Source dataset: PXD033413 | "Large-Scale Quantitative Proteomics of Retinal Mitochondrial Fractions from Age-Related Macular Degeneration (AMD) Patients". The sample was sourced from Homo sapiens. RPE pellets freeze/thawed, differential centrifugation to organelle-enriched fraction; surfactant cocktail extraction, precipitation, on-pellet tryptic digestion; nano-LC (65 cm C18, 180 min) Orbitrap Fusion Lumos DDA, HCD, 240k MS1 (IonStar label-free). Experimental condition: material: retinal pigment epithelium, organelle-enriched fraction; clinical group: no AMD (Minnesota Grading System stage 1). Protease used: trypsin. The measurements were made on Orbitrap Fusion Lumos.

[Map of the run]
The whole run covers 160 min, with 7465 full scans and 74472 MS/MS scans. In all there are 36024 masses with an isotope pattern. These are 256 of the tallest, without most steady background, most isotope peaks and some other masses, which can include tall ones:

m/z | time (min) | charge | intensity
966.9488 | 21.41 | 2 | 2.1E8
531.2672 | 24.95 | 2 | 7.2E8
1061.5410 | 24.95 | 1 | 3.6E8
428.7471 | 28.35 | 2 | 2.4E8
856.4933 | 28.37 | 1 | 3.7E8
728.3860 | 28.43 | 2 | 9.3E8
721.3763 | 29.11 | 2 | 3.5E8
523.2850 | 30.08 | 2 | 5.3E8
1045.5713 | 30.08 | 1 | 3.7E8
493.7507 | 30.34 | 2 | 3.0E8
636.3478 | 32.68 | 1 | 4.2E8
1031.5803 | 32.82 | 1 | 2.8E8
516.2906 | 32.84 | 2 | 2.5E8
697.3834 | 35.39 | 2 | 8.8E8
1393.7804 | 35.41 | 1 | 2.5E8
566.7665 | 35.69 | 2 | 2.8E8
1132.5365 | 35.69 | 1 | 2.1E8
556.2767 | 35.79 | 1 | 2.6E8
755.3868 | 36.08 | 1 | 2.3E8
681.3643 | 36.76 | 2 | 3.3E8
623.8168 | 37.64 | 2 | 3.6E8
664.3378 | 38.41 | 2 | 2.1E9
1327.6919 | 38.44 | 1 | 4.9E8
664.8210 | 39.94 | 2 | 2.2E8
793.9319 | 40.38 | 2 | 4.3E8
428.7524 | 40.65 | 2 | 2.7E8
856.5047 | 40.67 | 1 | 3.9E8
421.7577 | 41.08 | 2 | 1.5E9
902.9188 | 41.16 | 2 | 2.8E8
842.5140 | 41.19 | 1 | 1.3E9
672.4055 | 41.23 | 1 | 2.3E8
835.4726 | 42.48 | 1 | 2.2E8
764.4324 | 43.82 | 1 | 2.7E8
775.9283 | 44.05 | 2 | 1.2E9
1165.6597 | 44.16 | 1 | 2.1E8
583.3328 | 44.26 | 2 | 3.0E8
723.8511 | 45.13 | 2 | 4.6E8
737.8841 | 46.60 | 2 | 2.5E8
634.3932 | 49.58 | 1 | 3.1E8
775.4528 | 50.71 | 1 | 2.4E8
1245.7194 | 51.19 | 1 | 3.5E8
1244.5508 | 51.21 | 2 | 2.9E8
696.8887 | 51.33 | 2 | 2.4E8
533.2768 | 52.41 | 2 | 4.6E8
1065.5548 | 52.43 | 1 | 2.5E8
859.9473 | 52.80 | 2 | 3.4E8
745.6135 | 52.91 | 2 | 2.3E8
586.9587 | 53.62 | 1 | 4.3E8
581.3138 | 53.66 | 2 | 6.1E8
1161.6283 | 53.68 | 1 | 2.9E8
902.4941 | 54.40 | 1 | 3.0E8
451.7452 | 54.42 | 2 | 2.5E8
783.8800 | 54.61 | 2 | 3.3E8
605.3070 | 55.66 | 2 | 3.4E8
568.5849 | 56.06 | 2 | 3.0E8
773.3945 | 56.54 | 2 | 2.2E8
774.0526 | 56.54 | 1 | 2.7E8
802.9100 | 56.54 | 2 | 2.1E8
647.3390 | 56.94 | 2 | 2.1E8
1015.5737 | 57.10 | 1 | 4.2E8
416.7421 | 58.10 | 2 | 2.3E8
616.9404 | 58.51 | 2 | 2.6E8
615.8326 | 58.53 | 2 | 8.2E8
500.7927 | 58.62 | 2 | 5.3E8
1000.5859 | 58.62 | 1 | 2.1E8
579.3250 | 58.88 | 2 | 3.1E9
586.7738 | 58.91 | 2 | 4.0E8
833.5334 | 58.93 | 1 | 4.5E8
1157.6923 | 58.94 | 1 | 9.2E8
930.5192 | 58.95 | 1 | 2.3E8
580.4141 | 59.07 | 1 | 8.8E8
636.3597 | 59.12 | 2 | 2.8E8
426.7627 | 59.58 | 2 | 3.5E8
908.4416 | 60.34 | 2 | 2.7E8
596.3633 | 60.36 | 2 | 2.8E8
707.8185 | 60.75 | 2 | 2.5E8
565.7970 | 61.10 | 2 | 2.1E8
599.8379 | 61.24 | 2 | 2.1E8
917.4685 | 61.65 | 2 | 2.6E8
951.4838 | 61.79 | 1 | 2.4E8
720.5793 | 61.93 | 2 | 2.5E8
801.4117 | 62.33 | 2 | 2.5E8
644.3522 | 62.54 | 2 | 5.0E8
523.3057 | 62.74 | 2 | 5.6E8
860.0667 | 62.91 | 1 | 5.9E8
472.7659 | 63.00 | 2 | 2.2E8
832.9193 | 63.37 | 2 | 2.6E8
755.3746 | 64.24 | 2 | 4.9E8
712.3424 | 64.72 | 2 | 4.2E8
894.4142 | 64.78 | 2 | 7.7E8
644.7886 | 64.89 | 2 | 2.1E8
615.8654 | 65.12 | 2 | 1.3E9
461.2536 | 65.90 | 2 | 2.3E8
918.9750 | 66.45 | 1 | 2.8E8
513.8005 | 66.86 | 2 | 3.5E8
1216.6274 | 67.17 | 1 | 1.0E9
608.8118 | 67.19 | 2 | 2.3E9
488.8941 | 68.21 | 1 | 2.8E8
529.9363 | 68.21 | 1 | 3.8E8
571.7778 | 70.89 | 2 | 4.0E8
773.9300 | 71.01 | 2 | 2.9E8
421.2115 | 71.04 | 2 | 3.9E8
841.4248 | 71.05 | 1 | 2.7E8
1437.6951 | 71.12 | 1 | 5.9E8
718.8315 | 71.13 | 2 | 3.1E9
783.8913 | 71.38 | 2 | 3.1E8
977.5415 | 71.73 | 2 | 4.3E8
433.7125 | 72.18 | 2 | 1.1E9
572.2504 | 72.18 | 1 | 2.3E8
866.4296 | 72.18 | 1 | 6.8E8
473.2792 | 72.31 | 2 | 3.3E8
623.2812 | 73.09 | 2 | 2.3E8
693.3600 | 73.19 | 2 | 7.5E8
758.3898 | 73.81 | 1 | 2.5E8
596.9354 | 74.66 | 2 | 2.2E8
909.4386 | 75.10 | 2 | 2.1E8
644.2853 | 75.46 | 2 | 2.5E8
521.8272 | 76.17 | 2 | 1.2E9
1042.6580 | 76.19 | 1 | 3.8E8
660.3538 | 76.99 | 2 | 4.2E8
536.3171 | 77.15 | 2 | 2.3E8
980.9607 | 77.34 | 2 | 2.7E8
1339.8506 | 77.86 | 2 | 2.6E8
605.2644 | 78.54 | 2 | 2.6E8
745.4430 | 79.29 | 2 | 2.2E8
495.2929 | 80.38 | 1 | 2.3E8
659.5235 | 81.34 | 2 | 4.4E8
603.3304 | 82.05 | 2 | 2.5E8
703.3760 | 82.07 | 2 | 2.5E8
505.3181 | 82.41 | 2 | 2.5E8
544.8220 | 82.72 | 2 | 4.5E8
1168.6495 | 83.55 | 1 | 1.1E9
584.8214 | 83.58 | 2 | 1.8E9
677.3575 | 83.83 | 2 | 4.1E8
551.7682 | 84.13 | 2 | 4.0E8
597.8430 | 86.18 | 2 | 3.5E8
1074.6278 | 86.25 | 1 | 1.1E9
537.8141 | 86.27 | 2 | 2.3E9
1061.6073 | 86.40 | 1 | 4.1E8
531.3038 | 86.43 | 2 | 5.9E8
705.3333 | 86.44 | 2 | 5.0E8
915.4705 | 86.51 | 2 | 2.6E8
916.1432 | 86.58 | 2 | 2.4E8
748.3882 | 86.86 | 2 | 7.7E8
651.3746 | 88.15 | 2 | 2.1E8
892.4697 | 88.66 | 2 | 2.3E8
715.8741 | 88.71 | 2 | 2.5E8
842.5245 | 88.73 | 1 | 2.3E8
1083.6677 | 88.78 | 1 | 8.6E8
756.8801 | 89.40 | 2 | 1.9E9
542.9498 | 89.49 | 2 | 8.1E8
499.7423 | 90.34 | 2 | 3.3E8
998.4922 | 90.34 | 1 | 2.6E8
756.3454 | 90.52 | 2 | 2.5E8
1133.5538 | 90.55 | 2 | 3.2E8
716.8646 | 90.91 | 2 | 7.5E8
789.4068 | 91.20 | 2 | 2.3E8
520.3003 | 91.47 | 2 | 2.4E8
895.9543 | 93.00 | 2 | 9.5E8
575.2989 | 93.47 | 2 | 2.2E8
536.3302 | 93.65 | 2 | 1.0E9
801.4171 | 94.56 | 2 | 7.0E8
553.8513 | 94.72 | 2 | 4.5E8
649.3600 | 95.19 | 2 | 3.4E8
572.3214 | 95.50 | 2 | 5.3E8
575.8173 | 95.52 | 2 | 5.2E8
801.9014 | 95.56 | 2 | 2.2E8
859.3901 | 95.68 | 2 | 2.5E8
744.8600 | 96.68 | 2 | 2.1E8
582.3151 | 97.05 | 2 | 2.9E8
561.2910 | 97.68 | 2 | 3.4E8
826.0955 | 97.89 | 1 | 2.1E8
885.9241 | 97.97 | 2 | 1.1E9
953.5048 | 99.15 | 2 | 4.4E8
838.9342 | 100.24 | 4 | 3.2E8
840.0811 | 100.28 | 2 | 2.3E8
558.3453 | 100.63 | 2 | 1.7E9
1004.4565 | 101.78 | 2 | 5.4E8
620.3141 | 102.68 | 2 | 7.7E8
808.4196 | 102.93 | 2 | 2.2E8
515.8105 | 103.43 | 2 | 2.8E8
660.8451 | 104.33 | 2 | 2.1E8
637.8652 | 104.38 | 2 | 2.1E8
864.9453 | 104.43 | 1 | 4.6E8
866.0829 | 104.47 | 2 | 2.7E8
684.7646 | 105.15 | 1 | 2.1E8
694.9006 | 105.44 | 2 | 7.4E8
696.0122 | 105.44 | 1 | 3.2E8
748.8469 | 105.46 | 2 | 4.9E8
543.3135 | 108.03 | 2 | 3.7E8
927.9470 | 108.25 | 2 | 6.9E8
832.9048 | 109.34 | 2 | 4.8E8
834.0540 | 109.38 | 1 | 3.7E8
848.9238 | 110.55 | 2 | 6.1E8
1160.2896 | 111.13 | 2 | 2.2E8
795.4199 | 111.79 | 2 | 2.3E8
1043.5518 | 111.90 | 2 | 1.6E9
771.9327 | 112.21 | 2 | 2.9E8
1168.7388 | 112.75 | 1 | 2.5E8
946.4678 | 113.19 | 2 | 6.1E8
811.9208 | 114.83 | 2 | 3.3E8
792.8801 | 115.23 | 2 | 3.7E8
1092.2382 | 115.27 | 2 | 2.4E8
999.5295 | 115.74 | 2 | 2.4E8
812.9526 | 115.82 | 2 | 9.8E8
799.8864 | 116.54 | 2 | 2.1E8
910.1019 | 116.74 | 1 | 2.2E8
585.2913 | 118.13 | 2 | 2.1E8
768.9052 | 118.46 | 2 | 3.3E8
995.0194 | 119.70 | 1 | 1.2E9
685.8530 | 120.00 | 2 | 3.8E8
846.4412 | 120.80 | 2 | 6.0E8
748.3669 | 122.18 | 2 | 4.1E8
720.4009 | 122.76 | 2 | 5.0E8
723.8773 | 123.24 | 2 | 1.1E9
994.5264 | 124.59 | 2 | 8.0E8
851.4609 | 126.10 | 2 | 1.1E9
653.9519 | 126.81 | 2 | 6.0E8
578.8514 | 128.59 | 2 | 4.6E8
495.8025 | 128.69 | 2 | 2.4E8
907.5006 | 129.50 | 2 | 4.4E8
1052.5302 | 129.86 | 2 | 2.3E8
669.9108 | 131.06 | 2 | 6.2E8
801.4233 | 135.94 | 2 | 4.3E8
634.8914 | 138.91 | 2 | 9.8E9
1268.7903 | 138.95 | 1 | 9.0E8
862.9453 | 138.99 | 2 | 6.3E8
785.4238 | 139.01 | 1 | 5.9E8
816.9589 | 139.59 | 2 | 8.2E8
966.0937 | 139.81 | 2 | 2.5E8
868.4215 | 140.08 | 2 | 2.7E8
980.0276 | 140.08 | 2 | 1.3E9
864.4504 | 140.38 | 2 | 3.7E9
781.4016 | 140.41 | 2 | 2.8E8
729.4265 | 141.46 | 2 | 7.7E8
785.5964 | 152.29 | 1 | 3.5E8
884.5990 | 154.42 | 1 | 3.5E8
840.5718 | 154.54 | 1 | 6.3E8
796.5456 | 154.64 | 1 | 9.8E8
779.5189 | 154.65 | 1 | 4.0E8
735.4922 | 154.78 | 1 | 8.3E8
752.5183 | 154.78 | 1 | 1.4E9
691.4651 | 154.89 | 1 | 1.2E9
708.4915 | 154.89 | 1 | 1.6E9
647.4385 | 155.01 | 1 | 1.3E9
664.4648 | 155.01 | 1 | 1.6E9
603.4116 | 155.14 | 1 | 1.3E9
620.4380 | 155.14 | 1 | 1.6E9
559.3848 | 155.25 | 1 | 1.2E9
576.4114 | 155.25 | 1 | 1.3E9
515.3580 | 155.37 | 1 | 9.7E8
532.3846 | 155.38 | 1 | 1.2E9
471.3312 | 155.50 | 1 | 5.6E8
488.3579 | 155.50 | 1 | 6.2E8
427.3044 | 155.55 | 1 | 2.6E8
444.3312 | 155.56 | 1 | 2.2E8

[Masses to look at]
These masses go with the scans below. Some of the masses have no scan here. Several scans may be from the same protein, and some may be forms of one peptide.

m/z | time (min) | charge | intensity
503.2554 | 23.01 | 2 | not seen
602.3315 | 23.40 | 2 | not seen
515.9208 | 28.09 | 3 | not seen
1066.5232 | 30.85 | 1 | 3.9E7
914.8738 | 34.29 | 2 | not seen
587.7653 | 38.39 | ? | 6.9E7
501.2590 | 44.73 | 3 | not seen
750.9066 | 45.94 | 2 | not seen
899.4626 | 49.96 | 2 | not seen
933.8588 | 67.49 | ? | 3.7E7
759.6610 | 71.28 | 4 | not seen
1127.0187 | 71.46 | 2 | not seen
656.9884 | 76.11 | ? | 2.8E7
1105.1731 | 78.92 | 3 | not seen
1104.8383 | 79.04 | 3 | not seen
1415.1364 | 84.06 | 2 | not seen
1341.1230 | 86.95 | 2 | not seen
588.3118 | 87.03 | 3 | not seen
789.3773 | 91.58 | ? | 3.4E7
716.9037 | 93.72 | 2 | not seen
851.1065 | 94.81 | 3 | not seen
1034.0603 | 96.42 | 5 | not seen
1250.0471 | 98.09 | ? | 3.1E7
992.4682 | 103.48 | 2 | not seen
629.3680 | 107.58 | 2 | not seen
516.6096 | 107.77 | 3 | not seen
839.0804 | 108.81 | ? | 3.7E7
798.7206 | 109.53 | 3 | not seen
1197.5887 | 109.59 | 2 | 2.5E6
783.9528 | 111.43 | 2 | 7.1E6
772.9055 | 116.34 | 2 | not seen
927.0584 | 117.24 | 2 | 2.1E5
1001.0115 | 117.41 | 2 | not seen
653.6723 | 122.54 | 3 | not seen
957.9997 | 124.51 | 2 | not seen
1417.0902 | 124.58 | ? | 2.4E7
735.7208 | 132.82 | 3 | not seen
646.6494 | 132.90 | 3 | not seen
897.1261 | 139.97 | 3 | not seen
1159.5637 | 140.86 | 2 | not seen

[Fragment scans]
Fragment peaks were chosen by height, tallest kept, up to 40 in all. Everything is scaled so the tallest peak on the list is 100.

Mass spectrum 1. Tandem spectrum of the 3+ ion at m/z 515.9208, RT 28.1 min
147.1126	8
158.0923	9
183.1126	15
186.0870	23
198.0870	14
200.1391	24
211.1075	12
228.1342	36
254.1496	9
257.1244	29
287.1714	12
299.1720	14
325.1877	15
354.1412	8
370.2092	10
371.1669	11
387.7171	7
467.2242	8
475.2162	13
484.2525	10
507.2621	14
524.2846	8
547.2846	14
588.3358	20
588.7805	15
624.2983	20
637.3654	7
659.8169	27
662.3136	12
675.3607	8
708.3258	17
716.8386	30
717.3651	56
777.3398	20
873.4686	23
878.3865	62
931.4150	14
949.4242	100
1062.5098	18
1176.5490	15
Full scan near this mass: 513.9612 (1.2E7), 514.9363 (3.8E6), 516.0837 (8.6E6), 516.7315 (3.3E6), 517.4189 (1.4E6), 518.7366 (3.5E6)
Call: INAANIATDDERDK
Estimated confidence: high, 99%
Source protein: Sodium/potassium-transporting ATPase subunit beta-2 (ATP1B2, P14415)
Labelled peaks: 147.1126 y1, 158.0923 NA-28 internal, 186.0870 NA internal, 200.1391 a2, 211.1075 b2-17, 228.1342 b2, 257.1244 NAA internal, 299.1720 b3, 370.2092 b4, 371.1669 NAAN internal, 467.2242 b5-17, 475.2162 y8(2+), 484.2525 b5, 547.2846 y4, 588.7805 y10(2+), 624.2983 y11(2+), 659.8169 y12(2+), 662.3136 y5, 708.3258 y13-17(2+), 716.8386 y13(2+), 777.3398 y6, 878.3865 y7, 931.4150 y8-18, 949.4242 y8, 1062.5098 y9, 1176.5490 y10

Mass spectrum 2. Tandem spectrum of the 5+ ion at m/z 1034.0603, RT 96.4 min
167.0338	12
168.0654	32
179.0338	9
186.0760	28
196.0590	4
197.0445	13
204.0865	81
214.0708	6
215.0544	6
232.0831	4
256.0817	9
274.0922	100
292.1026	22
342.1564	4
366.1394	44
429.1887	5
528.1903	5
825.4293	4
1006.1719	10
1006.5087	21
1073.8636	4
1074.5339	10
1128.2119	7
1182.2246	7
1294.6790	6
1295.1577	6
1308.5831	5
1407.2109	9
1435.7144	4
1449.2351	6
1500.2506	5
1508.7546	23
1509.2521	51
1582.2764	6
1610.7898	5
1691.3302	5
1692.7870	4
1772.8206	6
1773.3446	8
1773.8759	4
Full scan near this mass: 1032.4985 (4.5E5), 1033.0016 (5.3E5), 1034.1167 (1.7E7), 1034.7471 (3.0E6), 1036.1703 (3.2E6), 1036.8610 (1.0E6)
Call: not identified

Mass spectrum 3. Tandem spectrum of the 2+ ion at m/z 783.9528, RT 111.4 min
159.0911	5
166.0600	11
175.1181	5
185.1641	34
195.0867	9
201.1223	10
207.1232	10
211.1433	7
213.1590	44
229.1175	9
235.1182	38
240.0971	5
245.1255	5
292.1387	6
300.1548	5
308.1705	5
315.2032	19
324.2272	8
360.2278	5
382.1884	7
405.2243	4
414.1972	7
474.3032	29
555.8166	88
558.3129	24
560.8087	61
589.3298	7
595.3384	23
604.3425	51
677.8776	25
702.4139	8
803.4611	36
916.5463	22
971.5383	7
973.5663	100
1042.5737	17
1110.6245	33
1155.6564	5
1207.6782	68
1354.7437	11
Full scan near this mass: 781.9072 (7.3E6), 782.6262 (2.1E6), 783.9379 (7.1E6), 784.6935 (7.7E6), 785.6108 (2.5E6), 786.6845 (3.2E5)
Call: IVFPHGITLDLVSR
Estimated confidence: high, 99%
Source protein: Prolow-density lipoprotein receptor-related protein 1 (LRP1, Q07954)
Labelled peaks: 175.1181 y1, 185.1641 a2, 195.0867 HG internal, 201.1223 LD-28 internal, 207.1232 PH-28 internal, 213.1590 b2, 229.1175 LD internal, 235.1182 PH internal, 245.1255 y2-17, 292.1387 PHG internal, 308.1705 HGI internal, 360.2278 b3, 382.1884 FPH internal, 405.2243 PHGI internal, 474.3032 y4, 555.8166 y10(2+), 589.3298 y5, 595.3384 y11-18(2+), 604.3425 y11(2+), 677.8776 y12(2+), 702.4139 y6, 803.4611 y7, 916.5463 y8, 973.5663 y9, 1110.6245 y10, 1207.6782 y11, 1354.7437 y12

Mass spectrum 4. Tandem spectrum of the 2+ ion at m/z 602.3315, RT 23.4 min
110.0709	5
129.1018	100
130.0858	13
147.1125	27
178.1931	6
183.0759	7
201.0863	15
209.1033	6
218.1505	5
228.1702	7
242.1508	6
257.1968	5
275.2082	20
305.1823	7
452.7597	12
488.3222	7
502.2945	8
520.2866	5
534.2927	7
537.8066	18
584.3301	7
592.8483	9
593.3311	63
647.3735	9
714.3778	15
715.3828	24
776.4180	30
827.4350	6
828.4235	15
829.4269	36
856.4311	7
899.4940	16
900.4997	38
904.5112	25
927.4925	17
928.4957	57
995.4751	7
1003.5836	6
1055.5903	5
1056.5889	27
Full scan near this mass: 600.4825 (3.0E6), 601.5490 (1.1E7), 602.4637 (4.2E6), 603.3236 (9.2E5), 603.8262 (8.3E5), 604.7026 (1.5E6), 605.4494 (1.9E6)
Call: EAVKEIQTSAK
Estimated confidence: high, 99%
Source protein: Cytoskeleton-associated protein 4 (CKAP4, Q07065)
Labelled peaks: 129.1018 y1-18, 130.0858 y1-17, 147.1125 y1, 183.0759 b2-18, 201.0863 b2, 218.1505 y2, 228.1702 VK internal, 242.1508 IQ internal, 305.1823 y3, 452.7597 y8(2+), 502.2945 y9(2+), 534.2927 y5, 537.8066 y10(2+), 593.3311 parent-18(2+), 647.3735 y6, 776.4180 y7, 899.4940 b8, 904.5112 y8, 1003.5836 y9
Apparently also in the isolation window: LRSEIDNVKK, 2+, precursor 601.35. Ions: 275.2082 y2, 488.3222 y4, 714.3778 b6, 828.4235 b7, 927.4925 b8, 1055.5903 b9

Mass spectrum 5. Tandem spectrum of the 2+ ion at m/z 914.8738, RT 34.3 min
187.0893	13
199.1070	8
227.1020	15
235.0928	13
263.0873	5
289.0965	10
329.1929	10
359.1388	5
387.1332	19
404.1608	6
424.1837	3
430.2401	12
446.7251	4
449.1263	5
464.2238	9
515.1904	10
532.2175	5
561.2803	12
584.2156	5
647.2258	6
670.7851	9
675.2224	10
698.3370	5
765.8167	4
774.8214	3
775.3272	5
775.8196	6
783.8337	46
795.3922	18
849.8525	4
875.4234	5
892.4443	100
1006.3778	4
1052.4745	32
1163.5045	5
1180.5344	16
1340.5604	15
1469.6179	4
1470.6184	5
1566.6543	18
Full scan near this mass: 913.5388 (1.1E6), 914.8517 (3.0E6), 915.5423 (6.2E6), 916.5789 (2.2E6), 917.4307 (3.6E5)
Call: MMPEC[Carbamidomethyl]QC[Carbamidomethyl]PPHMTGPR
Estimated confidence: high, 99%
Source protein: Prolow-density lipoprotein receptor-related protein 1 (LRP1, Q07954)
Labelled peaks: 199.1070 PE-28 internal, 227.1020 PE internal, 235.0928 a2, 263.0873 b2, 289.0965 C[Carbamidomethyl]Q internal, 329.1929 y3, 387.1332 PEC[Carbamidomethyl] internal, 430.2401 y4, 446.7251 y8(2+), 449.1263 C[Carbamidomethyl]QC[Carbamidomethyl] internal, 515.1904 PEC[Carbamidomethyl]Q internal, 561.2803 y5, 670.7851 y11(2+), 675.2224 PEC[Carbamidomethyl]QC[Carbamidomethyl] internal, 698.3370 y6, 774.8214 y13-18(2+), 775.3272 y13-18(2+) M+1, 783.8337 y13(2+), 795.3922 y7, 875.4234 y8-17, 892.4443 y8, 1052.4745 y9, 1163.5045 y10-17, 1180.5344 y10, 1340.5604 y11, 1469.6179 y12, 1470.6184 y12 M+1, 1566.6543 y13

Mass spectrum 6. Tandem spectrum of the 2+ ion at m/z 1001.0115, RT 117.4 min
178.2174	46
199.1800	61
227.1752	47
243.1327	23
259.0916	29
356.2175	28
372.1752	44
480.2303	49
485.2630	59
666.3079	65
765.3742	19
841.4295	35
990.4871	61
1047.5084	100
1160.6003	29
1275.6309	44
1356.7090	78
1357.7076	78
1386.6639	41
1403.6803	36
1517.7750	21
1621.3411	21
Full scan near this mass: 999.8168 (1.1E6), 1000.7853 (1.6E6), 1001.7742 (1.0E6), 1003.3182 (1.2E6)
Call: unidentified

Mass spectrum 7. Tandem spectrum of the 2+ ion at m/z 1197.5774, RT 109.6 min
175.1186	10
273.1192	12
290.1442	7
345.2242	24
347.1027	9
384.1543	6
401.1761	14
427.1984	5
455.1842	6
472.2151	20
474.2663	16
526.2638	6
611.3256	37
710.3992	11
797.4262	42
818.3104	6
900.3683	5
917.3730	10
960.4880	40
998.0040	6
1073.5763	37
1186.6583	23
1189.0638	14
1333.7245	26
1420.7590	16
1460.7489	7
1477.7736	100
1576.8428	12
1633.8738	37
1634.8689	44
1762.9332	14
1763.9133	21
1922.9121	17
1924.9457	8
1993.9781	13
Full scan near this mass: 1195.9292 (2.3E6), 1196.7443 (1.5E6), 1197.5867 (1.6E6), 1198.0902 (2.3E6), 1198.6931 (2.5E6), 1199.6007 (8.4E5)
Call: SGQQAC[Carbamidomethyl]EGVGSFLLYSVHEGIR
Estimated confidence: high, 99%
Source protein: Prolow-density lipoprotein receptor-related protein 1 (LRP1, Q07954)
Labelled peaks: 175.1186 y1, 273.1192 b3, 345.2242 y3, 347.1027 C[Carbamidomethyl]EG internal, 384.1543 b4-17, 401.1761 b4, 455.1842 b5-17, 472.2151 b5, 474.2663 y4, 611.3256 y5, 710.3992 y6, 797.4262 y7, 818.3104 b8, 917.3730 b9, 960.4880 y8, 1073.5763 y9, 1186.6583 y10, 1189.0638 parent-17(2+), 1333.7245 y11, 1420.7590 y12, 1460.7489 y13-17, 1477.7736 y13, 1576.8428 y14, 1633.8738 y15, 1634.8689 y15 M+1, 1993.9781 y18

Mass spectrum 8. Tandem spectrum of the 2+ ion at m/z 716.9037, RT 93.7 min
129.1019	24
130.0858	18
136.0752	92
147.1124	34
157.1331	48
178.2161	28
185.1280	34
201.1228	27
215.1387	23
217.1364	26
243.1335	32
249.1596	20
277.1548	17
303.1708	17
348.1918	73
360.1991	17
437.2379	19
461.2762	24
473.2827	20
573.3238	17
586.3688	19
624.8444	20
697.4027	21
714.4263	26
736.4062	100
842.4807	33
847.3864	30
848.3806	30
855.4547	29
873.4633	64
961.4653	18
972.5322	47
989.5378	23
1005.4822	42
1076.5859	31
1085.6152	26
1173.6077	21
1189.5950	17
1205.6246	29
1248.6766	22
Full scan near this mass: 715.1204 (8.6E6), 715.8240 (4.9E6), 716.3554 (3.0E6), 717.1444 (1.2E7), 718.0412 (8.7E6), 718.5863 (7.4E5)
Call: ALYIVHPTMFIK
Estimated confidence: high, 99%
Source protein: Rho GTPase-activating protein 1 (ARHGAP1, Q07960)
Labelled peaks: 129.1019 y1-18, 130.0858 y1-17, 136.0752 imm Y, 147.1124 y1, 157.1331 a2, 185.1280 b2, 249.1596 LY-28 internal, 277.1548 LY internal, 348.1918 b3, 437.2379 y7(2+), 461.2762 b4, 624.8444 y10(2+), 697.4027 b6, 736.4062 y6, 855.4547 y7-18, 873.4633 y7, 972.5322 y8, 1085.6152 y9, 1173.6077 b10, 1248.6766 y10

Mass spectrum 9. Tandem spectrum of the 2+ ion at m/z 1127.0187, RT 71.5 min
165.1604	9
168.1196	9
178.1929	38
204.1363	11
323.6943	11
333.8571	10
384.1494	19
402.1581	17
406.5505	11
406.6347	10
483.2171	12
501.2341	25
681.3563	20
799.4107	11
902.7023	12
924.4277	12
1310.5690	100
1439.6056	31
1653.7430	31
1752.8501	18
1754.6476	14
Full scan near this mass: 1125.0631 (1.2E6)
Call: GGSEAVVTLEPC[Carbamidomethyl]EGADTYVNGK
Estimated confidence: fairly high, 90%
Source protein: Kinesin-like protein KIF1A (KIF1A, Q12756)
Labelled peaks: 204.1363 y2, 384.1494 b5-18, 402.1581 b5, 483.2171 b6-18, 501.2341 b6, 681.3563 y6, 924.4277 y9, 1310.5690 y12, 1439.6056 y13, 1653.7430 y15

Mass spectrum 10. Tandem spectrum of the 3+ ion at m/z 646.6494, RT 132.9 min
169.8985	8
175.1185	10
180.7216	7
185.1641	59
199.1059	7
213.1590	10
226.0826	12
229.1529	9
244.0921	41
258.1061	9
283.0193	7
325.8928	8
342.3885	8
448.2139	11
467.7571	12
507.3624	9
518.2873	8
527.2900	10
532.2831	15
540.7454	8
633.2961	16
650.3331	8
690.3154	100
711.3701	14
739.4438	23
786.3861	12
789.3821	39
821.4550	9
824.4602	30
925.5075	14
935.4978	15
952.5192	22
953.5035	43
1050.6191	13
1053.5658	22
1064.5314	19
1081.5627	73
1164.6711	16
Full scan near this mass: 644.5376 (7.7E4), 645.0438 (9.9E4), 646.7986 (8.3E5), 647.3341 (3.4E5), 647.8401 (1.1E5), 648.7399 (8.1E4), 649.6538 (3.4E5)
Call: DQLQGMLYSLVGGQGSER
Estimated confidence: fairly high, 90%
Source protein: Protein sel-1 homolog 3 (SEL1L3, Q68CR1)
Labelled peaks: 175.1185 y1, 226.0826 b2-18, 244.0921 b2, 448.2139 y4, 633.2961 y6, 690.3154 y7, 786.3861 b7, 789.3821 y8

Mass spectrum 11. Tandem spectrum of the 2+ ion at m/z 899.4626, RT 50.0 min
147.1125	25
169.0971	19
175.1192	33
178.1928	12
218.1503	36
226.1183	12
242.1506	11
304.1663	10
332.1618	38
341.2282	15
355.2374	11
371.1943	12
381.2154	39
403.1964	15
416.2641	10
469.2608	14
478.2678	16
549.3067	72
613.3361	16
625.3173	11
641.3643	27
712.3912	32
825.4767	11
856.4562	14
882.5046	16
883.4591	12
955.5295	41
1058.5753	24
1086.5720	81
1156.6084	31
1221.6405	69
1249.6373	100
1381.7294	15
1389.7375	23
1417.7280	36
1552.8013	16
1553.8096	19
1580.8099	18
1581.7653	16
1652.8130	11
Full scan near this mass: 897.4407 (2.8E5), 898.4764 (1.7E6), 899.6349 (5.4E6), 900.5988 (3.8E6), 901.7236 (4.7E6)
Call: AIRPTSETVMYPAYAK
Estimated confidence: high, 99%
Source protein: Bifunctional glutamate/proline--tRNA ligase (EPRS1, P07814)
Labelled peaks: 147.1125 y1, 169.0971 PA internal, 218.1503 y2, 332.1618 YPA internal, 341.2282 b3, 381.2154 y3, 469.2608 b9-18(2+), 478.2678 b9(2+), 549.3067 y5, 625.3173 b11(2+), 856.4562 b8, 955.5295 b9, 1058.5753 a10, 1086.5720 b10, 1221.6405 a11, 1249.6373 b11, 1417.7280 b13, 1552.8013 a14, 1553.8096 a14 M+1, 1580.8099 b14

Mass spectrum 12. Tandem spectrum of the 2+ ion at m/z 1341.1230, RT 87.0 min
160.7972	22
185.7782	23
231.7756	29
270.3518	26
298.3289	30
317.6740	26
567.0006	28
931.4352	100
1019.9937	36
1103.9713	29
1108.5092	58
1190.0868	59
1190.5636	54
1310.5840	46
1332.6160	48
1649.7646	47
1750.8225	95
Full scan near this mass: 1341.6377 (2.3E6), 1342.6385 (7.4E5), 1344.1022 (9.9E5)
Call: [Acetyl]-MEPATAPRPDMAPELTPEEEQATK
Estimated confidence: fairly high, 90%
Source protein: Tyrosine-protein phosphatase non-receptor type 9 (PTPN9, P43378)
Labelled peaks: 931.4352 y8, 1019.9937 y18(2+), 1108.5092 b10, 1190.0868 y22(2+), 1310.5840 b12, 1332.6160 parent-17(2+), 1649.7646 b15, 1750.8225 b16

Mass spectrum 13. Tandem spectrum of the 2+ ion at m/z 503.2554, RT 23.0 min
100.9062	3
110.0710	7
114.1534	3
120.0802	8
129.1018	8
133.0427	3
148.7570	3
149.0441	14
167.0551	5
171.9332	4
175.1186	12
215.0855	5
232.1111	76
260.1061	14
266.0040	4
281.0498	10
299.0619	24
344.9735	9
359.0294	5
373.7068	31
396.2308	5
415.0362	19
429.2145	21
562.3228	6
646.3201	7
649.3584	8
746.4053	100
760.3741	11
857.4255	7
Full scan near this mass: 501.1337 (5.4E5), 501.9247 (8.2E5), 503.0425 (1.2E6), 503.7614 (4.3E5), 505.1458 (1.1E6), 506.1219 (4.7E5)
Call: C[Carbamidomethyl]VPSLHHR
Estimated confidence: high, 98%
Source protein: Mitochondrial import inner membrane translocase subunit Tim10 B (TIMM10B, Q9Y5J6)
Labelled peaks: 110.0710 imm H, 133.0427 a1, 175.1186 y1, 232.1111 a2, 260.1061 b2, 373.7068 y6(2+), 562.3228 y4, 649.3584 y5, 746.4053 y6

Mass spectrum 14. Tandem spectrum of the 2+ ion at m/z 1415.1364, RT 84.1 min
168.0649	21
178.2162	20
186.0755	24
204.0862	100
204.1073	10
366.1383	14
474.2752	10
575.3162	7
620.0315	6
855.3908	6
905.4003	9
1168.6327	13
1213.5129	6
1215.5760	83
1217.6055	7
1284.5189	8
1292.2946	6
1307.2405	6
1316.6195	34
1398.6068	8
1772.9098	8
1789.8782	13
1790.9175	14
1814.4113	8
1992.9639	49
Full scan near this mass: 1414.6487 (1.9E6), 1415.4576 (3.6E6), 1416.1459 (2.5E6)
Call: FLNVTPNVEVNVEC[Carbamidomethyl]R plus an N-glycan near 1038 Da; its composition is open, taking the precursor as the M+1 isotope peak
Estimated confidence: fairly high, 90%
Source protein: Sodium/potassium-transporting ATPase subunit beta-2 (ATP1B2, P14415)
Labelled peaks: 168.0649 ox HexNAc-2H2O, 186.0755 ox HexNAc-H2O, 204.0862 ox HexNAc, 366.1383 ox HexHexNAc, 474.2752 b4, 575.3162 b5, 905.4003 y7, 1215.5760 y10, 1316.6195 y11, 1789.8782 Y0, 1992.9639 Y1

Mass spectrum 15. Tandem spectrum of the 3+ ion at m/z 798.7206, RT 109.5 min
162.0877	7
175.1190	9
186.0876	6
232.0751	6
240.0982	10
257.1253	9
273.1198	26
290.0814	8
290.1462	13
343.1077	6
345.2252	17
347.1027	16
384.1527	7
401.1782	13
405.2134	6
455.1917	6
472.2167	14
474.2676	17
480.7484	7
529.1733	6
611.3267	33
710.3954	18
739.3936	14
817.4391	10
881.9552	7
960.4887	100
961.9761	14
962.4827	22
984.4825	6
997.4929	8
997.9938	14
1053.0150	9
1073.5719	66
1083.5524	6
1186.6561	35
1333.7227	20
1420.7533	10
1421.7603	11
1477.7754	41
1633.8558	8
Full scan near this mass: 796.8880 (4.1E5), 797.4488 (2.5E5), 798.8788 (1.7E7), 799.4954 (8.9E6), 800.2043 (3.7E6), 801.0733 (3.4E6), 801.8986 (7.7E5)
The same neutral mass as scan 7, in a different charge state and at about the same time. Shared peaks include that scan's y6, y8, y9, y10, y11, y12, y13 and y15.
Call: SGQQAC[Carbamidomethyl]EGVGSFLLYSVHEGIR
Estimated confidence: high, 99%
Source protein: Prolow-density lipoprotein receptor-related protein 1 (LRP1, Q07954)
Labelled peaks: 175.1190 y1, 186.0876 GQ internal, 232.0751 AC[Carbamidomethyl] internal, 257.1253 QQ internal, 273.1198 b3, 290.0814 C[Carbamidomethyl]E internal, 345.2252 y3, 347.1027 C[Carbamidomethyl]EG internal, 384.1527 b4-17, 401.1782 b4, 405.2134 GSFL internal, 455.1917 b5-17, 472.2167 b5, 474.2676 y4, 480.7484 y8(2+), 611.3267 y5, 710.3954 y6, 739.3936 y13(2+), 817.4391 y15(2+), 881.9552 y16(2+), 960.4887 y8, 961.9761 y17(2+), 962.4827 y17(2+) M+1, 997.4929 y18(2+), 997.9938 y18(2+) M+1, 1053.0150 y19-17(2+), 1073.5719 y9, 1186.6561 y10, 1333.7227 y11, 1420.7533 y12, 1421.7603 y12 M+1, 1477.7754 y13, 1633.8558 y15

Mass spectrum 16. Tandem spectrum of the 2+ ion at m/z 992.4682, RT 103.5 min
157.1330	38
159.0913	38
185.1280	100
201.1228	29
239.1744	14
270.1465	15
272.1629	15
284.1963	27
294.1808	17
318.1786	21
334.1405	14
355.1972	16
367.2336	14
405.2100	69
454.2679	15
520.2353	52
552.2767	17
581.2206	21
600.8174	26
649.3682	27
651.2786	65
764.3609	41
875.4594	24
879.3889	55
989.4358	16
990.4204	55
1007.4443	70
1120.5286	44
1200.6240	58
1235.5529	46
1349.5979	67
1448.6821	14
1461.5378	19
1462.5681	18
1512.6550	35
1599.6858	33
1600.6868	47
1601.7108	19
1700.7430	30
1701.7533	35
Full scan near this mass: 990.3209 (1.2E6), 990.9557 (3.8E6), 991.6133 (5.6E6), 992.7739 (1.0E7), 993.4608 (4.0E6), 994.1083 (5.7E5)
Call: LAVTSYNDIQDLMDSGNK
Estimated confidence: high, 99%
Source protein: Kinesin-like protein KIF1A (KIF1A, Q12756)
Labelled peaks: 157.1330 a2, 185.1280 b2, 201.1228 VT internal, 284.1963 b3, 318.1786 y3, 367.2336 b4-18, 405.2100 y4, 454.2679 b5-18, 520.2353 y5, 651.2786 y6, 764.3609 y7, 879.3889 y8, 989.4358 y9-18, 990.4204 y9-17, 1007.4443 y9, 1120.5286 y10, 1235.5529 y11, 1349.5979 y12, 1512.6550 y13, 1599.6858 y14, 1600.6868 y14 M+1, 1700.7430 y15, 1701.7533 y15 M+1

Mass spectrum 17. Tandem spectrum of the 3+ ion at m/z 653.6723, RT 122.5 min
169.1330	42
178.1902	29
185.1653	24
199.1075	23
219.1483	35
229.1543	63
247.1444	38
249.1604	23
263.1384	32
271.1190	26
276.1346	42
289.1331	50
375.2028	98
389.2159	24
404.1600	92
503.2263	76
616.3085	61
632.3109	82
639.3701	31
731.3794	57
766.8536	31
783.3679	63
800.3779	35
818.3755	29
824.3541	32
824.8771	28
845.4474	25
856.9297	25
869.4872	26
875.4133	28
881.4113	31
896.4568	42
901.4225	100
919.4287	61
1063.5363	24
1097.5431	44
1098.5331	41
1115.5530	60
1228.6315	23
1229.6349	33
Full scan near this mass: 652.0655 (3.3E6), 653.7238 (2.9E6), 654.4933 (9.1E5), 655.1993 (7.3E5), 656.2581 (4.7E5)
Call: EGISFHFTPVLVC[Carbamidomethyl]KDPI
Estimated confidence: fairly high, 90%
Source protein: ADP-dependent glucokinase (ADPGK, Q9BRR6)
Labelled peaks: 229.1543 y2, 404.1600 C[Carbamidomethyl]KD internal, 503.2263 VC[Carbamidomethyl]KD internal, 632.3109 y5, 731.3794 y6, 800.3779 b7-18, 818.3755 b7, 856.9297 b15-18(2+), 901.4225 b8-18, 919.4287 b8, 1097.5431 b10-18, 1115.5530 b10, 1228.6315 b11, 1229.6349 b11 M+1

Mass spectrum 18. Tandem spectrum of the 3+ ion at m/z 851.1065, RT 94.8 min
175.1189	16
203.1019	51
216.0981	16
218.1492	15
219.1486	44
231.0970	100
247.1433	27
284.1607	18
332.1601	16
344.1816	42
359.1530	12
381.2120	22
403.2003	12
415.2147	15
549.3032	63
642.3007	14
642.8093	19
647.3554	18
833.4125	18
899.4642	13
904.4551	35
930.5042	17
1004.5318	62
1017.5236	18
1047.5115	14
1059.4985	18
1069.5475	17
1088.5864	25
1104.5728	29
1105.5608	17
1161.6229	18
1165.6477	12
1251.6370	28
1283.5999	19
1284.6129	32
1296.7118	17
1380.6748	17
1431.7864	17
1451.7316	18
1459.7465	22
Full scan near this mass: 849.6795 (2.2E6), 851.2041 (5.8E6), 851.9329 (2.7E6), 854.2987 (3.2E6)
Relative to scan 11, this peptide measures about 753.39 Da heavier. Shared peaks include that scan's y2, y3 and y5.
Call: TELAEPIAIRPTSETVMYPAYAK
Estimated confidence: fairly high, 90%
Source protein: Bifunctional glutamate/proline--tRNA ligase (EPRS1, P07814)
Labelled peaks: 203.1019 a2, 218.1492 y2, 231.0970 b2, 332.1601 YPA internal, 344.1816 b3, 381.2120 y3, 403.2003 PAYA internal, 415.2147 b4, 549.3032 y5, 899.4642 y16(2+), 1004.5318 y18(2+), 1104.5728 y20(2+)
Apparently also in the isolation window: VFTSSTISGGYAEYALAADHTVYK, 3+, precursor 851.08. Ions: 247.1433 b2, 647.3554 y5, 833.4125 y7, 904.4551 y8, 1251.6370 y11, 1380.6748 y12

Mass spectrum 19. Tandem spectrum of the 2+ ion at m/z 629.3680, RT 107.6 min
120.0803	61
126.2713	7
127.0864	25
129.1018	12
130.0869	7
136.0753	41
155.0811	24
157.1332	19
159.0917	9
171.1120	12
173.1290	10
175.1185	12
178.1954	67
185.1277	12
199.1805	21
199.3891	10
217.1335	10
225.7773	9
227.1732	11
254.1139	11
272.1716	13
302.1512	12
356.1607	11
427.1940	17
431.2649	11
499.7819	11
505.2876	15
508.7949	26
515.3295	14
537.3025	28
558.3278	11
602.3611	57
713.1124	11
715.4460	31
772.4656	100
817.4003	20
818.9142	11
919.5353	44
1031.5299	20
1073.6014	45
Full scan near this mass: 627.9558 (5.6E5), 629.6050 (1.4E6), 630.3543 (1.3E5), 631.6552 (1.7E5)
Call: IAGPFGLSLVQR
Estimated confidence: high, 99%
Source protein: 1-acylglycerol-3-phosphate O-acyltransferase ABHD5 (ABHD5, Q8WTS1)
Labelled peaks: 120.0803 imm F, 127.0864 GP-28 internal, 155.0811 GP internal, 157.1332 a2, 171.1120 GL internal, 175.1185 y1, 185.1277 b2, 302.1512 GPF internal, 508.7949 y9(2+), 515.3295 y4, 537.3025 y10(2+), 602.3611 y5, 715.4460 y6, 772.4656 y7, 919.5353 y8, 1073.6014 y10

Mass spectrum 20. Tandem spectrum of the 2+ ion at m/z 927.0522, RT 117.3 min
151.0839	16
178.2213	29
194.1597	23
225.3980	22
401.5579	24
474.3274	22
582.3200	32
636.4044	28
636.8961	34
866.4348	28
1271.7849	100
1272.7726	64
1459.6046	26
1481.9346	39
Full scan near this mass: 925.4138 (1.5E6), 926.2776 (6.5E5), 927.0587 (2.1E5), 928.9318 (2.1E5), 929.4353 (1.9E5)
Call: ENKPLPPVPIPNLVGIR
Estimated confidence: low, 60%
Other candidates: none of these [low, 40%]
Source protein: Mannosyl-oligosaccharide 1,2-alpha-mannosidase IB (MAN1A2, O60476), if the peptide is right
Labelled peaks: 582.3200 b5, 636.4044 y12(2+), 1271.7849 y12, 1481.9346 y14

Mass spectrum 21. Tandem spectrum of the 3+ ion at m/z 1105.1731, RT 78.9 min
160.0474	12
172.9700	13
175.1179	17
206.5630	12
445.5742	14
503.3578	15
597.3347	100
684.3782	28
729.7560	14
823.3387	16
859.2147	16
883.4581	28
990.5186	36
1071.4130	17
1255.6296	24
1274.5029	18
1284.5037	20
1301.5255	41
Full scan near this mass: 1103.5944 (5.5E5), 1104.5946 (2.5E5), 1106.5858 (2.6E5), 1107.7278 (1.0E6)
Call: VPPDGESMEEETPGSSVESLDASVQASPPQQK at M+1
Estimated confidence: low, 60%
Other candidates: none of these [low, 40%]
Source protein: Isoform 2 of Myomegalin (PDE4DIP, Q5VU43-2) (or a close relative), if the peptide is right
Labelled peaks: 597.3347 y5, 684.3782 y6, 883.4581 y8, 1071.4130 b10, 1255.6296 y12, 1301.5255 b12

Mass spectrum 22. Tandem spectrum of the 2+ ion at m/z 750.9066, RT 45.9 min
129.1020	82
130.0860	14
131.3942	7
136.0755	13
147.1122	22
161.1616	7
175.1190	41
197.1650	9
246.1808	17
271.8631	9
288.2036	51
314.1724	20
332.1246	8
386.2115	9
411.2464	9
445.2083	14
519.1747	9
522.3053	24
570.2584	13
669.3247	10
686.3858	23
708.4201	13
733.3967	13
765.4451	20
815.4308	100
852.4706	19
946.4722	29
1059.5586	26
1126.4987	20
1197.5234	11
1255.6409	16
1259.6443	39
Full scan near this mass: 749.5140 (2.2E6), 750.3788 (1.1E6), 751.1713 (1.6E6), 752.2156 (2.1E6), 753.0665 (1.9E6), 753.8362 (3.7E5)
Call: KIAELMPGASGAEVK
Estimated confidence: fairly high, 90%
Source protein: 26S proteasome regulatory subunit 8 (PSMC5, P62195)
Labelled peaks: 129.1020 y1-18, 130.0860 y1-17, 147.1122 y1, 246.1808 y2, 314.1724 IAE internal, 686.3858 b6, 765.4451 b7-18, 815.4308 y9, 946.4722 y10, 1059.5586 y11, 1255.6409 b13, 1259.6443 y13

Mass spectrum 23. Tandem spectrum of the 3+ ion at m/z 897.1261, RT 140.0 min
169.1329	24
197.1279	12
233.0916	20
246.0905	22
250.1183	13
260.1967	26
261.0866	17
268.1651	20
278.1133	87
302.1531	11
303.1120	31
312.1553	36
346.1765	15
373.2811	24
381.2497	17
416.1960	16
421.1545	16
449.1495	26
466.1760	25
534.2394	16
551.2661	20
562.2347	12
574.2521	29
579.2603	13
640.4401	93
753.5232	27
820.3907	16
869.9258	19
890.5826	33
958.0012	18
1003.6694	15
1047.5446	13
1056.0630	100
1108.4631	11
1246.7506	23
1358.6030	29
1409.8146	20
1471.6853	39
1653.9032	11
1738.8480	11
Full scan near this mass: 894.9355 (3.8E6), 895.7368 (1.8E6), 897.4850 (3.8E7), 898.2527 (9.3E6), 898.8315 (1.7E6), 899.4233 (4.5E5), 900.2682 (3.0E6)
Call: YNMGLPVDFDQYNELHLPAVILK
Estimated confidence: high, 99%
Source protein: Rho GTPase-activating protein 1 (ARHGAP1, Q07960)
Labelled peaks: 169.1329 PV-28 internal, 197.1279 PV internal, 246.0905 NM internal, 250.1183 a2, 260.1967 y2, 261.0866 b2-17, 268.1651 GLP internal, 278.1133 b2, 302.1531 MGL internal, 303.1120 NMG internal, 312.1553 PVD internal, 373.2811 y3, 381.2497 LPAV internal, 416.1960 NMGL internal, 449.1495 b4-17, 466.1760 b4, 551.2661 a5, 562.2347 b5-17, 574.2521 PVDFD internal, 579.2603 b5, 640.4401 y6, 753.5232 y7, 890.5826 y8, 958.0012 y16(2+), 1003.6694 y9, 1047.5446 y18-17(2+), 1056.0630 y18(2+), 1246.7506 y11, 1409.8146 y12

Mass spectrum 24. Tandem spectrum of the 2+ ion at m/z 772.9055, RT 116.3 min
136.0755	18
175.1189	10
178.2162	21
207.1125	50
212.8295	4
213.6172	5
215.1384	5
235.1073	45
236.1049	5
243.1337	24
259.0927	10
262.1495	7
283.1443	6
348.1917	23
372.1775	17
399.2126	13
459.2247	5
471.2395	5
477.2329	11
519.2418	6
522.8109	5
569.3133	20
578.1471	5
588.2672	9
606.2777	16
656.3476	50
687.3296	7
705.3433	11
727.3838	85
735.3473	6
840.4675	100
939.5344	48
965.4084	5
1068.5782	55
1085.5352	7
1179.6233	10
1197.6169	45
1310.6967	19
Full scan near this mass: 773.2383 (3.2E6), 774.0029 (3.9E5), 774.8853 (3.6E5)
Call: SFLEEVLASGLHSR
Estimated confidence: high, 99%
Source protein: Vacuolar protein sorting-associated protein 45 (VPS45, Q9NRW7)
Labelled peaks: 175.1189 y1, 207.1125 a2, 215.1384 LE-28 internal, 235.1073 b2, 243.1337 LE internal, 259.0927 EE internal, 262.1495 y2, 348.1917 b3, 372.1775 LEE internal, 399.2126 y3, 459.2247 b4-18, 477.2329 b4, 519.2418 FLEE internal, 569.3133 y5, 588.2672 b5-18, 606.2777 b5, 656.3476 y6, 687.3296 b6-18, 705.3433 b6, 727.3838 y7, 840.4675 y8, 939.5344 y9, 1068.5782 y10, 1197.6169 y11, 1310.6967 y12

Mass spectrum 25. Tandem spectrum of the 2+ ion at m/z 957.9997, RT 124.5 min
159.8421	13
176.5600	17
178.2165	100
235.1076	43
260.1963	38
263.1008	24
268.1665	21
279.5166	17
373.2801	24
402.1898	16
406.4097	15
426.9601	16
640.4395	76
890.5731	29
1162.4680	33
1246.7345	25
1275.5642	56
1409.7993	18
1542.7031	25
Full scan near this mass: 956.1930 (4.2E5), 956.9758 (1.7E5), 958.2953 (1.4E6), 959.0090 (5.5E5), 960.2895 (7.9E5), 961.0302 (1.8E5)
Against scan 23, the neutral mass is about 774.37 Da lighter. Shared peaks include scan 23's y2, y3, y6, y8, y11 and y12.
Call: DFDQYNELHLPAVILK
Estimated confidence: high, 99%
Source protein: Rho GTPase-activating protein 1 (ARHGAP1, Q07960)
Labelled peaks: 235.1076 a2, 260.1963 y2, 263.1008 b2, 373.2801 y3, 640.4395 y6, 890.5731 y8, 1162.4680 b9, 1246.7345 y11, 1275.5642 b10, 1409.7993 y12, 1542.7031 b13

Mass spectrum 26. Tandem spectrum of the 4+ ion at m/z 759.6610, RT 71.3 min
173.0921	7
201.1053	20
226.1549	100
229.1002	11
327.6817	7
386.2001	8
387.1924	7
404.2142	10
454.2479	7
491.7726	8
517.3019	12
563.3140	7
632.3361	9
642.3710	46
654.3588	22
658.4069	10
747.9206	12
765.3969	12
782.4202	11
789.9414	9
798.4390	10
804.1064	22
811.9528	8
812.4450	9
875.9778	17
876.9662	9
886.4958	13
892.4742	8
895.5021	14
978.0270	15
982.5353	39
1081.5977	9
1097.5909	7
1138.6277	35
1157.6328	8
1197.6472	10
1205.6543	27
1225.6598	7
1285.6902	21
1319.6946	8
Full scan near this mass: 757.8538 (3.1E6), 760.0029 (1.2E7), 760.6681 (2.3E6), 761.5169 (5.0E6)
Call: TAPKPMPPRPPLPNQQFGVSLQHLQEK
Estimated confidence: high, 99%
Source protein: Rho GTPase-activating protein 1 (ARHGAP1, Q07960)
Labelled peaks: 173.0921 b2, 201.1053 PM-28 internal, 226.1549 PK internal, 229.1002 PM internal, 327.6817 y5(2+), 386.2001 y3-18, 387.1924 y3-17, 404.2142 y3, 454.2479 PKPM internal, 491.7726 y8(2+), 517.3019 y4, 642.3710 b12(2+), 654.3588 y5, 658.4069 PPRPPL internal, 747.9206 b14(2+), 765.3969 y6-17, 782.4202 y6, 804.1064 y21(3+), 811.9528 b15(2+), 875.9778 b16(2+), 876.9662 y15(2+), 895.5021 y7, 978.0270 b18(2+), 982.5353 y8, 1081.5977 y9, 1138.6277 y10, 1205.6543 y21(2+), 1285.6902 y11, 1319.6946 y23(2+)

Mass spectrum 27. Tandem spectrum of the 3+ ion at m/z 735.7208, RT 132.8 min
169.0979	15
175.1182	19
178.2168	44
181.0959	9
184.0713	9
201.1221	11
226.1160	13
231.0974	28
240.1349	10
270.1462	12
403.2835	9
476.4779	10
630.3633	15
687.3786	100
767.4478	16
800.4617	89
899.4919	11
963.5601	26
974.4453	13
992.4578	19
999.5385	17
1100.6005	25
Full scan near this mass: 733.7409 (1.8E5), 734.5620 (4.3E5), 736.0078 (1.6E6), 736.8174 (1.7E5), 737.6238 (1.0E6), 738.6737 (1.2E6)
Call: DKAFTDLNSINSVLGGGILDR
Estimated confidence: fairly high, 90%
Source protein: Prominin-1 (PROM1, O43490)
Labelled peaks: 175.1182 y1, 201.1221 SI internal, 226.1160 b2-18, 630.3633 y6, 687.3786 y7, 800.4617 y8, 974.4453 b9-18, 992.4578 b9, 1100.6005 y11

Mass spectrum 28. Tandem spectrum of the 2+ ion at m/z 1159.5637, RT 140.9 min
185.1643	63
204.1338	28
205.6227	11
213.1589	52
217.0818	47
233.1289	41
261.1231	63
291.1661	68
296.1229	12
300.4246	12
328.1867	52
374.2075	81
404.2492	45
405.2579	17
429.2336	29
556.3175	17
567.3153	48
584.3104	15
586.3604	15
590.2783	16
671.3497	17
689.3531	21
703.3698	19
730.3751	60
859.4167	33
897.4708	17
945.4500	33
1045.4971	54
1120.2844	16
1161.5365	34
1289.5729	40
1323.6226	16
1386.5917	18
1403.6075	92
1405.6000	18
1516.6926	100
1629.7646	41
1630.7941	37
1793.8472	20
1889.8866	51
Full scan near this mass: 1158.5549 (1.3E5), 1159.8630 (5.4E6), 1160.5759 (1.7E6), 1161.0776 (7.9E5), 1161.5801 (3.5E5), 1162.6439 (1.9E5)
Call: VLDTPYLLNEDWEYYLSGK
Estimated confidence: high, 99%
Source protein: Prominin-1 (PROM1, O43490)
Labelled peaks: 185.1643 a2, 204.1338 y2, 213.1589 b2, 217.0818 DT internal, 233.1289 PY-28 internal, 261.1231 PY internal, 291.1661 y3, 328.1867 b3, 374.2075 PYL internal, 404.2492 y4, 429.2336 b4, 567.3153 y5, 689.3531 b6, 730.3751 y6, 859.4167 y7, 945.4500 y15(2+), 1045.4971 y8, 1289.5729 y10, 1386.5917 y11-17, 1403.6075 y11, 1516.6926 y12, 1629.7646 y13, 1889.8866 y15

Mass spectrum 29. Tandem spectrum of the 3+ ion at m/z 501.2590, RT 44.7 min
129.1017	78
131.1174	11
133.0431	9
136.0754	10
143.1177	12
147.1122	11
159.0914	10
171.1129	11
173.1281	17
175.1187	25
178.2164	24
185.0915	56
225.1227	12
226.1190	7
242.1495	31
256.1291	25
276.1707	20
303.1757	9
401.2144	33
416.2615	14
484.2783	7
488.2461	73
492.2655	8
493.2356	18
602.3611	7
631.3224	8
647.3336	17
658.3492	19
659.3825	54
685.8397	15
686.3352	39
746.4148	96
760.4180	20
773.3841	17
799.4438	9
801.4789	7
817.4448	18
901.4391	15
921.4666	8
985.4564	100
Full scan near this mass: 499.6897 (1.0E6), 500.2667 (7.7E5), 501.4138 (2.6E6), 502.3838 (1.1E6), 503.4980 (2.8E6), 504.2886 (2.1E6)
Call: IQFKPDDGISPER
Estimated confidence: high, 99%
Source protein: Far upstream element-binding protein 3 (FUBP3, Q96I24)
Labelled peaks: 143.1177 GI-28 internal, 171.1129 GI internal, 175.1187 y1, 185.0915 SP internal, 225.1227 b2-17, 242.1495 b2, 276.1707 FK internal, 401.2144 y3, 488.2461 y4, 493.2356 y9(2+), 658.3492 y6, 685.8397 y12-18(2+), 686.3352 y12-17(2+), 773.3841 y7, 901.4391 b8, 985.4564 y9

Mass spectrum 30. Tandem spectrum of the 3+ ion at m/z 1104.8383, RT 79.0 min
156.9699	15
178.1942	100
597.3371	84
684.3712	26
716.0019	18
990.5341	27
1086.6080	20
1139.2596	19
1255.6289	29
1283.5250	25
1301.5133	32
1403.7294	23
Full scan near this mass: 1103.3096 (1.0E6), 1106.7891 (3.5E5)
Call: VPPDGESMEEETPGSSVESLDASVQASPPQQK
Estimated confidence: low, 60%
Other candidates: none of these [low, 40%]
Source protein: Isoform 2 of Myomegalin (PDE4DIP, Q5VU43-2) (or a close relative), if the peptide is right
Labelled peaks: 597.3371 y5, 684.3712 y6, 1255.6289 y12, 1283.5250 b12-18, 1301.5133 b12

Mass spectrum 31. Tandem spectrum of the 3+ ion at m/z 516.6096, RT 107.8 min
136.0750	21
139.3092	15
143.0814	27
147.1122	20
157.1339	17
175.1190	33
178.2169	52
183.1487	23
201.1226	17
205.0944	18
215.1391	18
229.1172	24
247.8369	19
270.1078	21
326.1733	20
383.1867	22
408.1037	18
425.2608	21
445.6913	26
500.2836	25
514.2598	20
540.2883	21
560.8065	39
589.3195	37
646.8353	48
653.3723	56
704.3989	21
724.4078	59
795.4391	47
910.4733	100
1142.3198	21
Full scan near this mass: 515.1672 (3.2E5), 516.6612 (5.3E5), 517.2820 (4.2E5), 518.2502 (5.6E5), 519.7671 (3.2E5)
Call: AALDGPLDAALDHLR
Estimated confidence: high, 99%
Source protein: Kinesin-like protein KIF1A (KIF1A, Q12756)
Labelled peaks: 143.0814 b2, 175.1190 y1, 201.1226 LD-28 internal, 229.1172 LD internal, 270.1078 DGP internal, 326.1733 PLD internal, 425.2608 y3, 540.2883 y4, 560.8065 y10(2+), 589.3195 y11(2+), 646.8353 y12(2+), 653.3723 y5, 724.4078 y6, 795.4391 y7, 910.4733 y8

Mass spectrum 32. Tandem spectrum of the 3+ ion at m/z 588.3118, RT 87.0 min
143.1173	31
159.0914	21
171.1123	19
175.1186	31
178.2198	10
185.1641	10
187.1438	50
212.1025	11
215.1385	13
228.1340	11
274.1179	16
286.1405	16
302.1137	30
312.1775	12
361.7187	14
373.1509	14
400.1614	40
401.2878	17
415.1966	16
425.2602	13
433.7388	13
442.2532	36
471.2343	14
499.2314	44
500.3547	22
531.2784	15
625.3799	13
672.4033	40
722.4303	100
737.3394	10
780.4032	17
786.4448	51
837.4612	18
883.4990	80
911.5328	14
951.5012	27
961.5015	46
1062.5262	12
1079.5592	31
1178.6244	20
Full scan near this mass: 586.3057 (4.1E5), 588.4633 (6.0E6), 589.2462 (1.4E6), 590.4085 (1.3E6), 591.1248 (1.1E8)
Call: VADWLVQNDPSLLHR
Estimated confidence: high, 99%
Source protein: Centrosomal protein of 170 kDa protein B (CEP170B, Q9Y4F5)
Labelled peaks: 143.1173 a2, 159.0914 imm W, 171.1123 b2, 175.1186 y1, 286.1405 b3, 312.1775 y2, 361.7187 y6(2+), 373.1509 ADW internal, 415.1966 DWL internal, 425.2602 y3, 531.2784 y9-18(2+), 625.3799 y5, 722.4303 y6, 837.4612 y7, 951.5012 y8, 1062.5262 y9-17, 1079.5592 y9, 1178.6244 y10

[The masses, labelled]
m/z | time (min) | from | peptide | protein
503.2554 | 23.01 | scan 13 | C[Carbamidomethyl]VPSLHHR | TIMM10B
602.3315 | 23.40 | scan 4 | EAVKEIQTSAK | CKAP4
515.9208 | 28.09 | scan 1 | INAANIATDDERDK | ATP1B2
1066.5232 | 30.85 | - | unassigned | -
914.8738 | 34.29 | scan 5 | MMPEC[Carbamidomethyl]QC[Carbamidomethyl]PPHMTGPR | LRP1
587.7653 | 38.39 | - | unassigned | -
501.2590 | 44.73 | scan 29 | IQFKPDDGISPER | FUBP3
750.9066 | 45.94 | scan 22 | KIAELMPGASGAEVK | PSMC5
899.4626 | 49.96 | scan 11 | AIRPTSETVMYPAYAK | EPRS1
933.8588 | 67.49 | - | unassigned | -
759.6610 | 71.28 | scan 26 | TAPKPMPPRPPLPNQQFGVSLQHLQEK | ARHGAP1
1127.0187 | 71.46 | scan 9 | GGSEAVVTLEPC[Carbamidomethyl]EGADTYVNGK | KIF1A
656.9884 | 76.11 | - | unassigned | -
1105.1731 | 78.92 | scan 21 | VPPDGESMEEETPGSSVESLDASVQASPPQQK at M+1 (uncertain) | PDE4DIP (or a close relative), if the peptide is right
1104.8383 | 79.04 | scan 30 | VPPDGESMEEETPGSSVESLDASVQASPPQQK (uncertain) | PDE4DIP (or a close relative), if the peptide is right
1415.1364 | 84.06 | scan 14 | FLNVTPNVEVNVEC[Carbamidomethyl]R, glycosylated (about 1038 Da of glycan, composition uncertain), taking the precursor as the M+1 isotope peak | ATP1B2
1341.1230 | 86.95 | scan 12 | [Acetyl]-MEPATAPRPDMAPELTPEEEQATK | PTPN9
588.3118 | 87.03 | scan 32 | VADWLVQNDPSLLHR | CEP170B
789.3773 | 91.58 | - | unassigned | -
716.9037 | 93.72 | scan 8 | ALYIVHPTMFIK | ARHGAP1
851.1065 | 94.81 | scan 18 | TELAEPIAIRPTSETVMYPAYAK | EPRS1
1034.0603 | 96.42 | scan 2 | unassigned | -
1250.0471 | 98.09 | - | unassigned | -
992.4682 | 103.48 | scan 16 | LAVTSYNDIQDLMDSGNK | KIF1A
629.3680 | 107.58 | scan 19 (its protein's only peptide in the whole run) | IAGPFGLSLVQR | ABHD5 (rests on one peptide)
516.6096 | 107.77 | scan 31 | AALDGPLDAALDHLR | KIF1A
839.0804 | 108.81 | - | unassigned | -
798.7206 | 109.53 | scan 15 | SGQQAC[Carbamidomethyl]EGVGSFLLYSVHEGIR | LRP1
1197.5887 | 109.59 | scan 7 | SGQQAC[Carbamidomethyl]EGVGSFLLYSVHEGIR | LRP1
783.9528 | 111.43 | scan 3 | IVFPHGITLDLVSR | LRP1
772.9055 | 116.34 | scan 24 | SFLEEVLASGLHSR | VPS45
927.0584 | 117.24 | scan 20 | ENKPLPPVPIPNLVGIR (uncertain) | MAN1A2, if the peptide is right
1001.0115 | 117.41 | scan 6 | unassigned | -
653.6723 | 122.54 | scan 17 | EGISFHFTPVLVC[Carbamidomethyl]KDPI | ADPGK
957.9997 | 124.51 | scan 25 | DFDQYNELHLPAVILK | ARHGAP1
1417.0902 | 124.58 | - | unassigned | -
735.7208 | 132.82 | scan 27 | DKAFTDLNSINSVLGGGILDR | PROM1
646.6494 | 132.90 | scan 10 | DQLQGMLYSLVGGQGSER | SEL1L3
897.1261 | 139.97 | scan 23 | YNMGLPVDFDQYNELHLPAVILK | ARHGAP1
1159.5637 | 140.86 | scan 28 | VLDTPYLLNEDWEYYLSGK | PROM1

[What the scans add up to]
- Scans 1 and 14: 2 peptides of Sodium/potassium-transporting ATPase subunit beta-2 (ATP1B2, P14415). These scans cover residues 248-276 of its 290 residues.
- Scans 3, 5, 7 and 15: 3 peptides of Prolow-density lipoprotein receptor-related protein 1 (LRP1, Q07954). These scans cover residues 366-379, 1881-1902 and 4393-4407 of its 4544 residues.
- Scans 8, 23, 25 and 26: 4 peptides of Rho GTPase-activating protein 1 (ARHGAP1, Q07960). These scans cover residues 157-168, 226-252 and 297-319 of its 439 residues.
- Scans 9, 16 and 31: 3 peptides of Kinesin-like protein KIF1A (KIF1A, Q12756). These scans cover residues 184-201, 549-570 and 981-995 of its 1690 residues.
- Scans 11 and 18: 2 peptides of Bifunctional glutamate/proline--tRNA ligase (EPRS1, P07814). These scans cover residues 1110-1132 of its 1512 residues.
- Scans 27 and 28: 2 peptides of Prominin-1 (PROM1, O43490). These scans cover residues 224-244 and 527-545 of its 865 residues.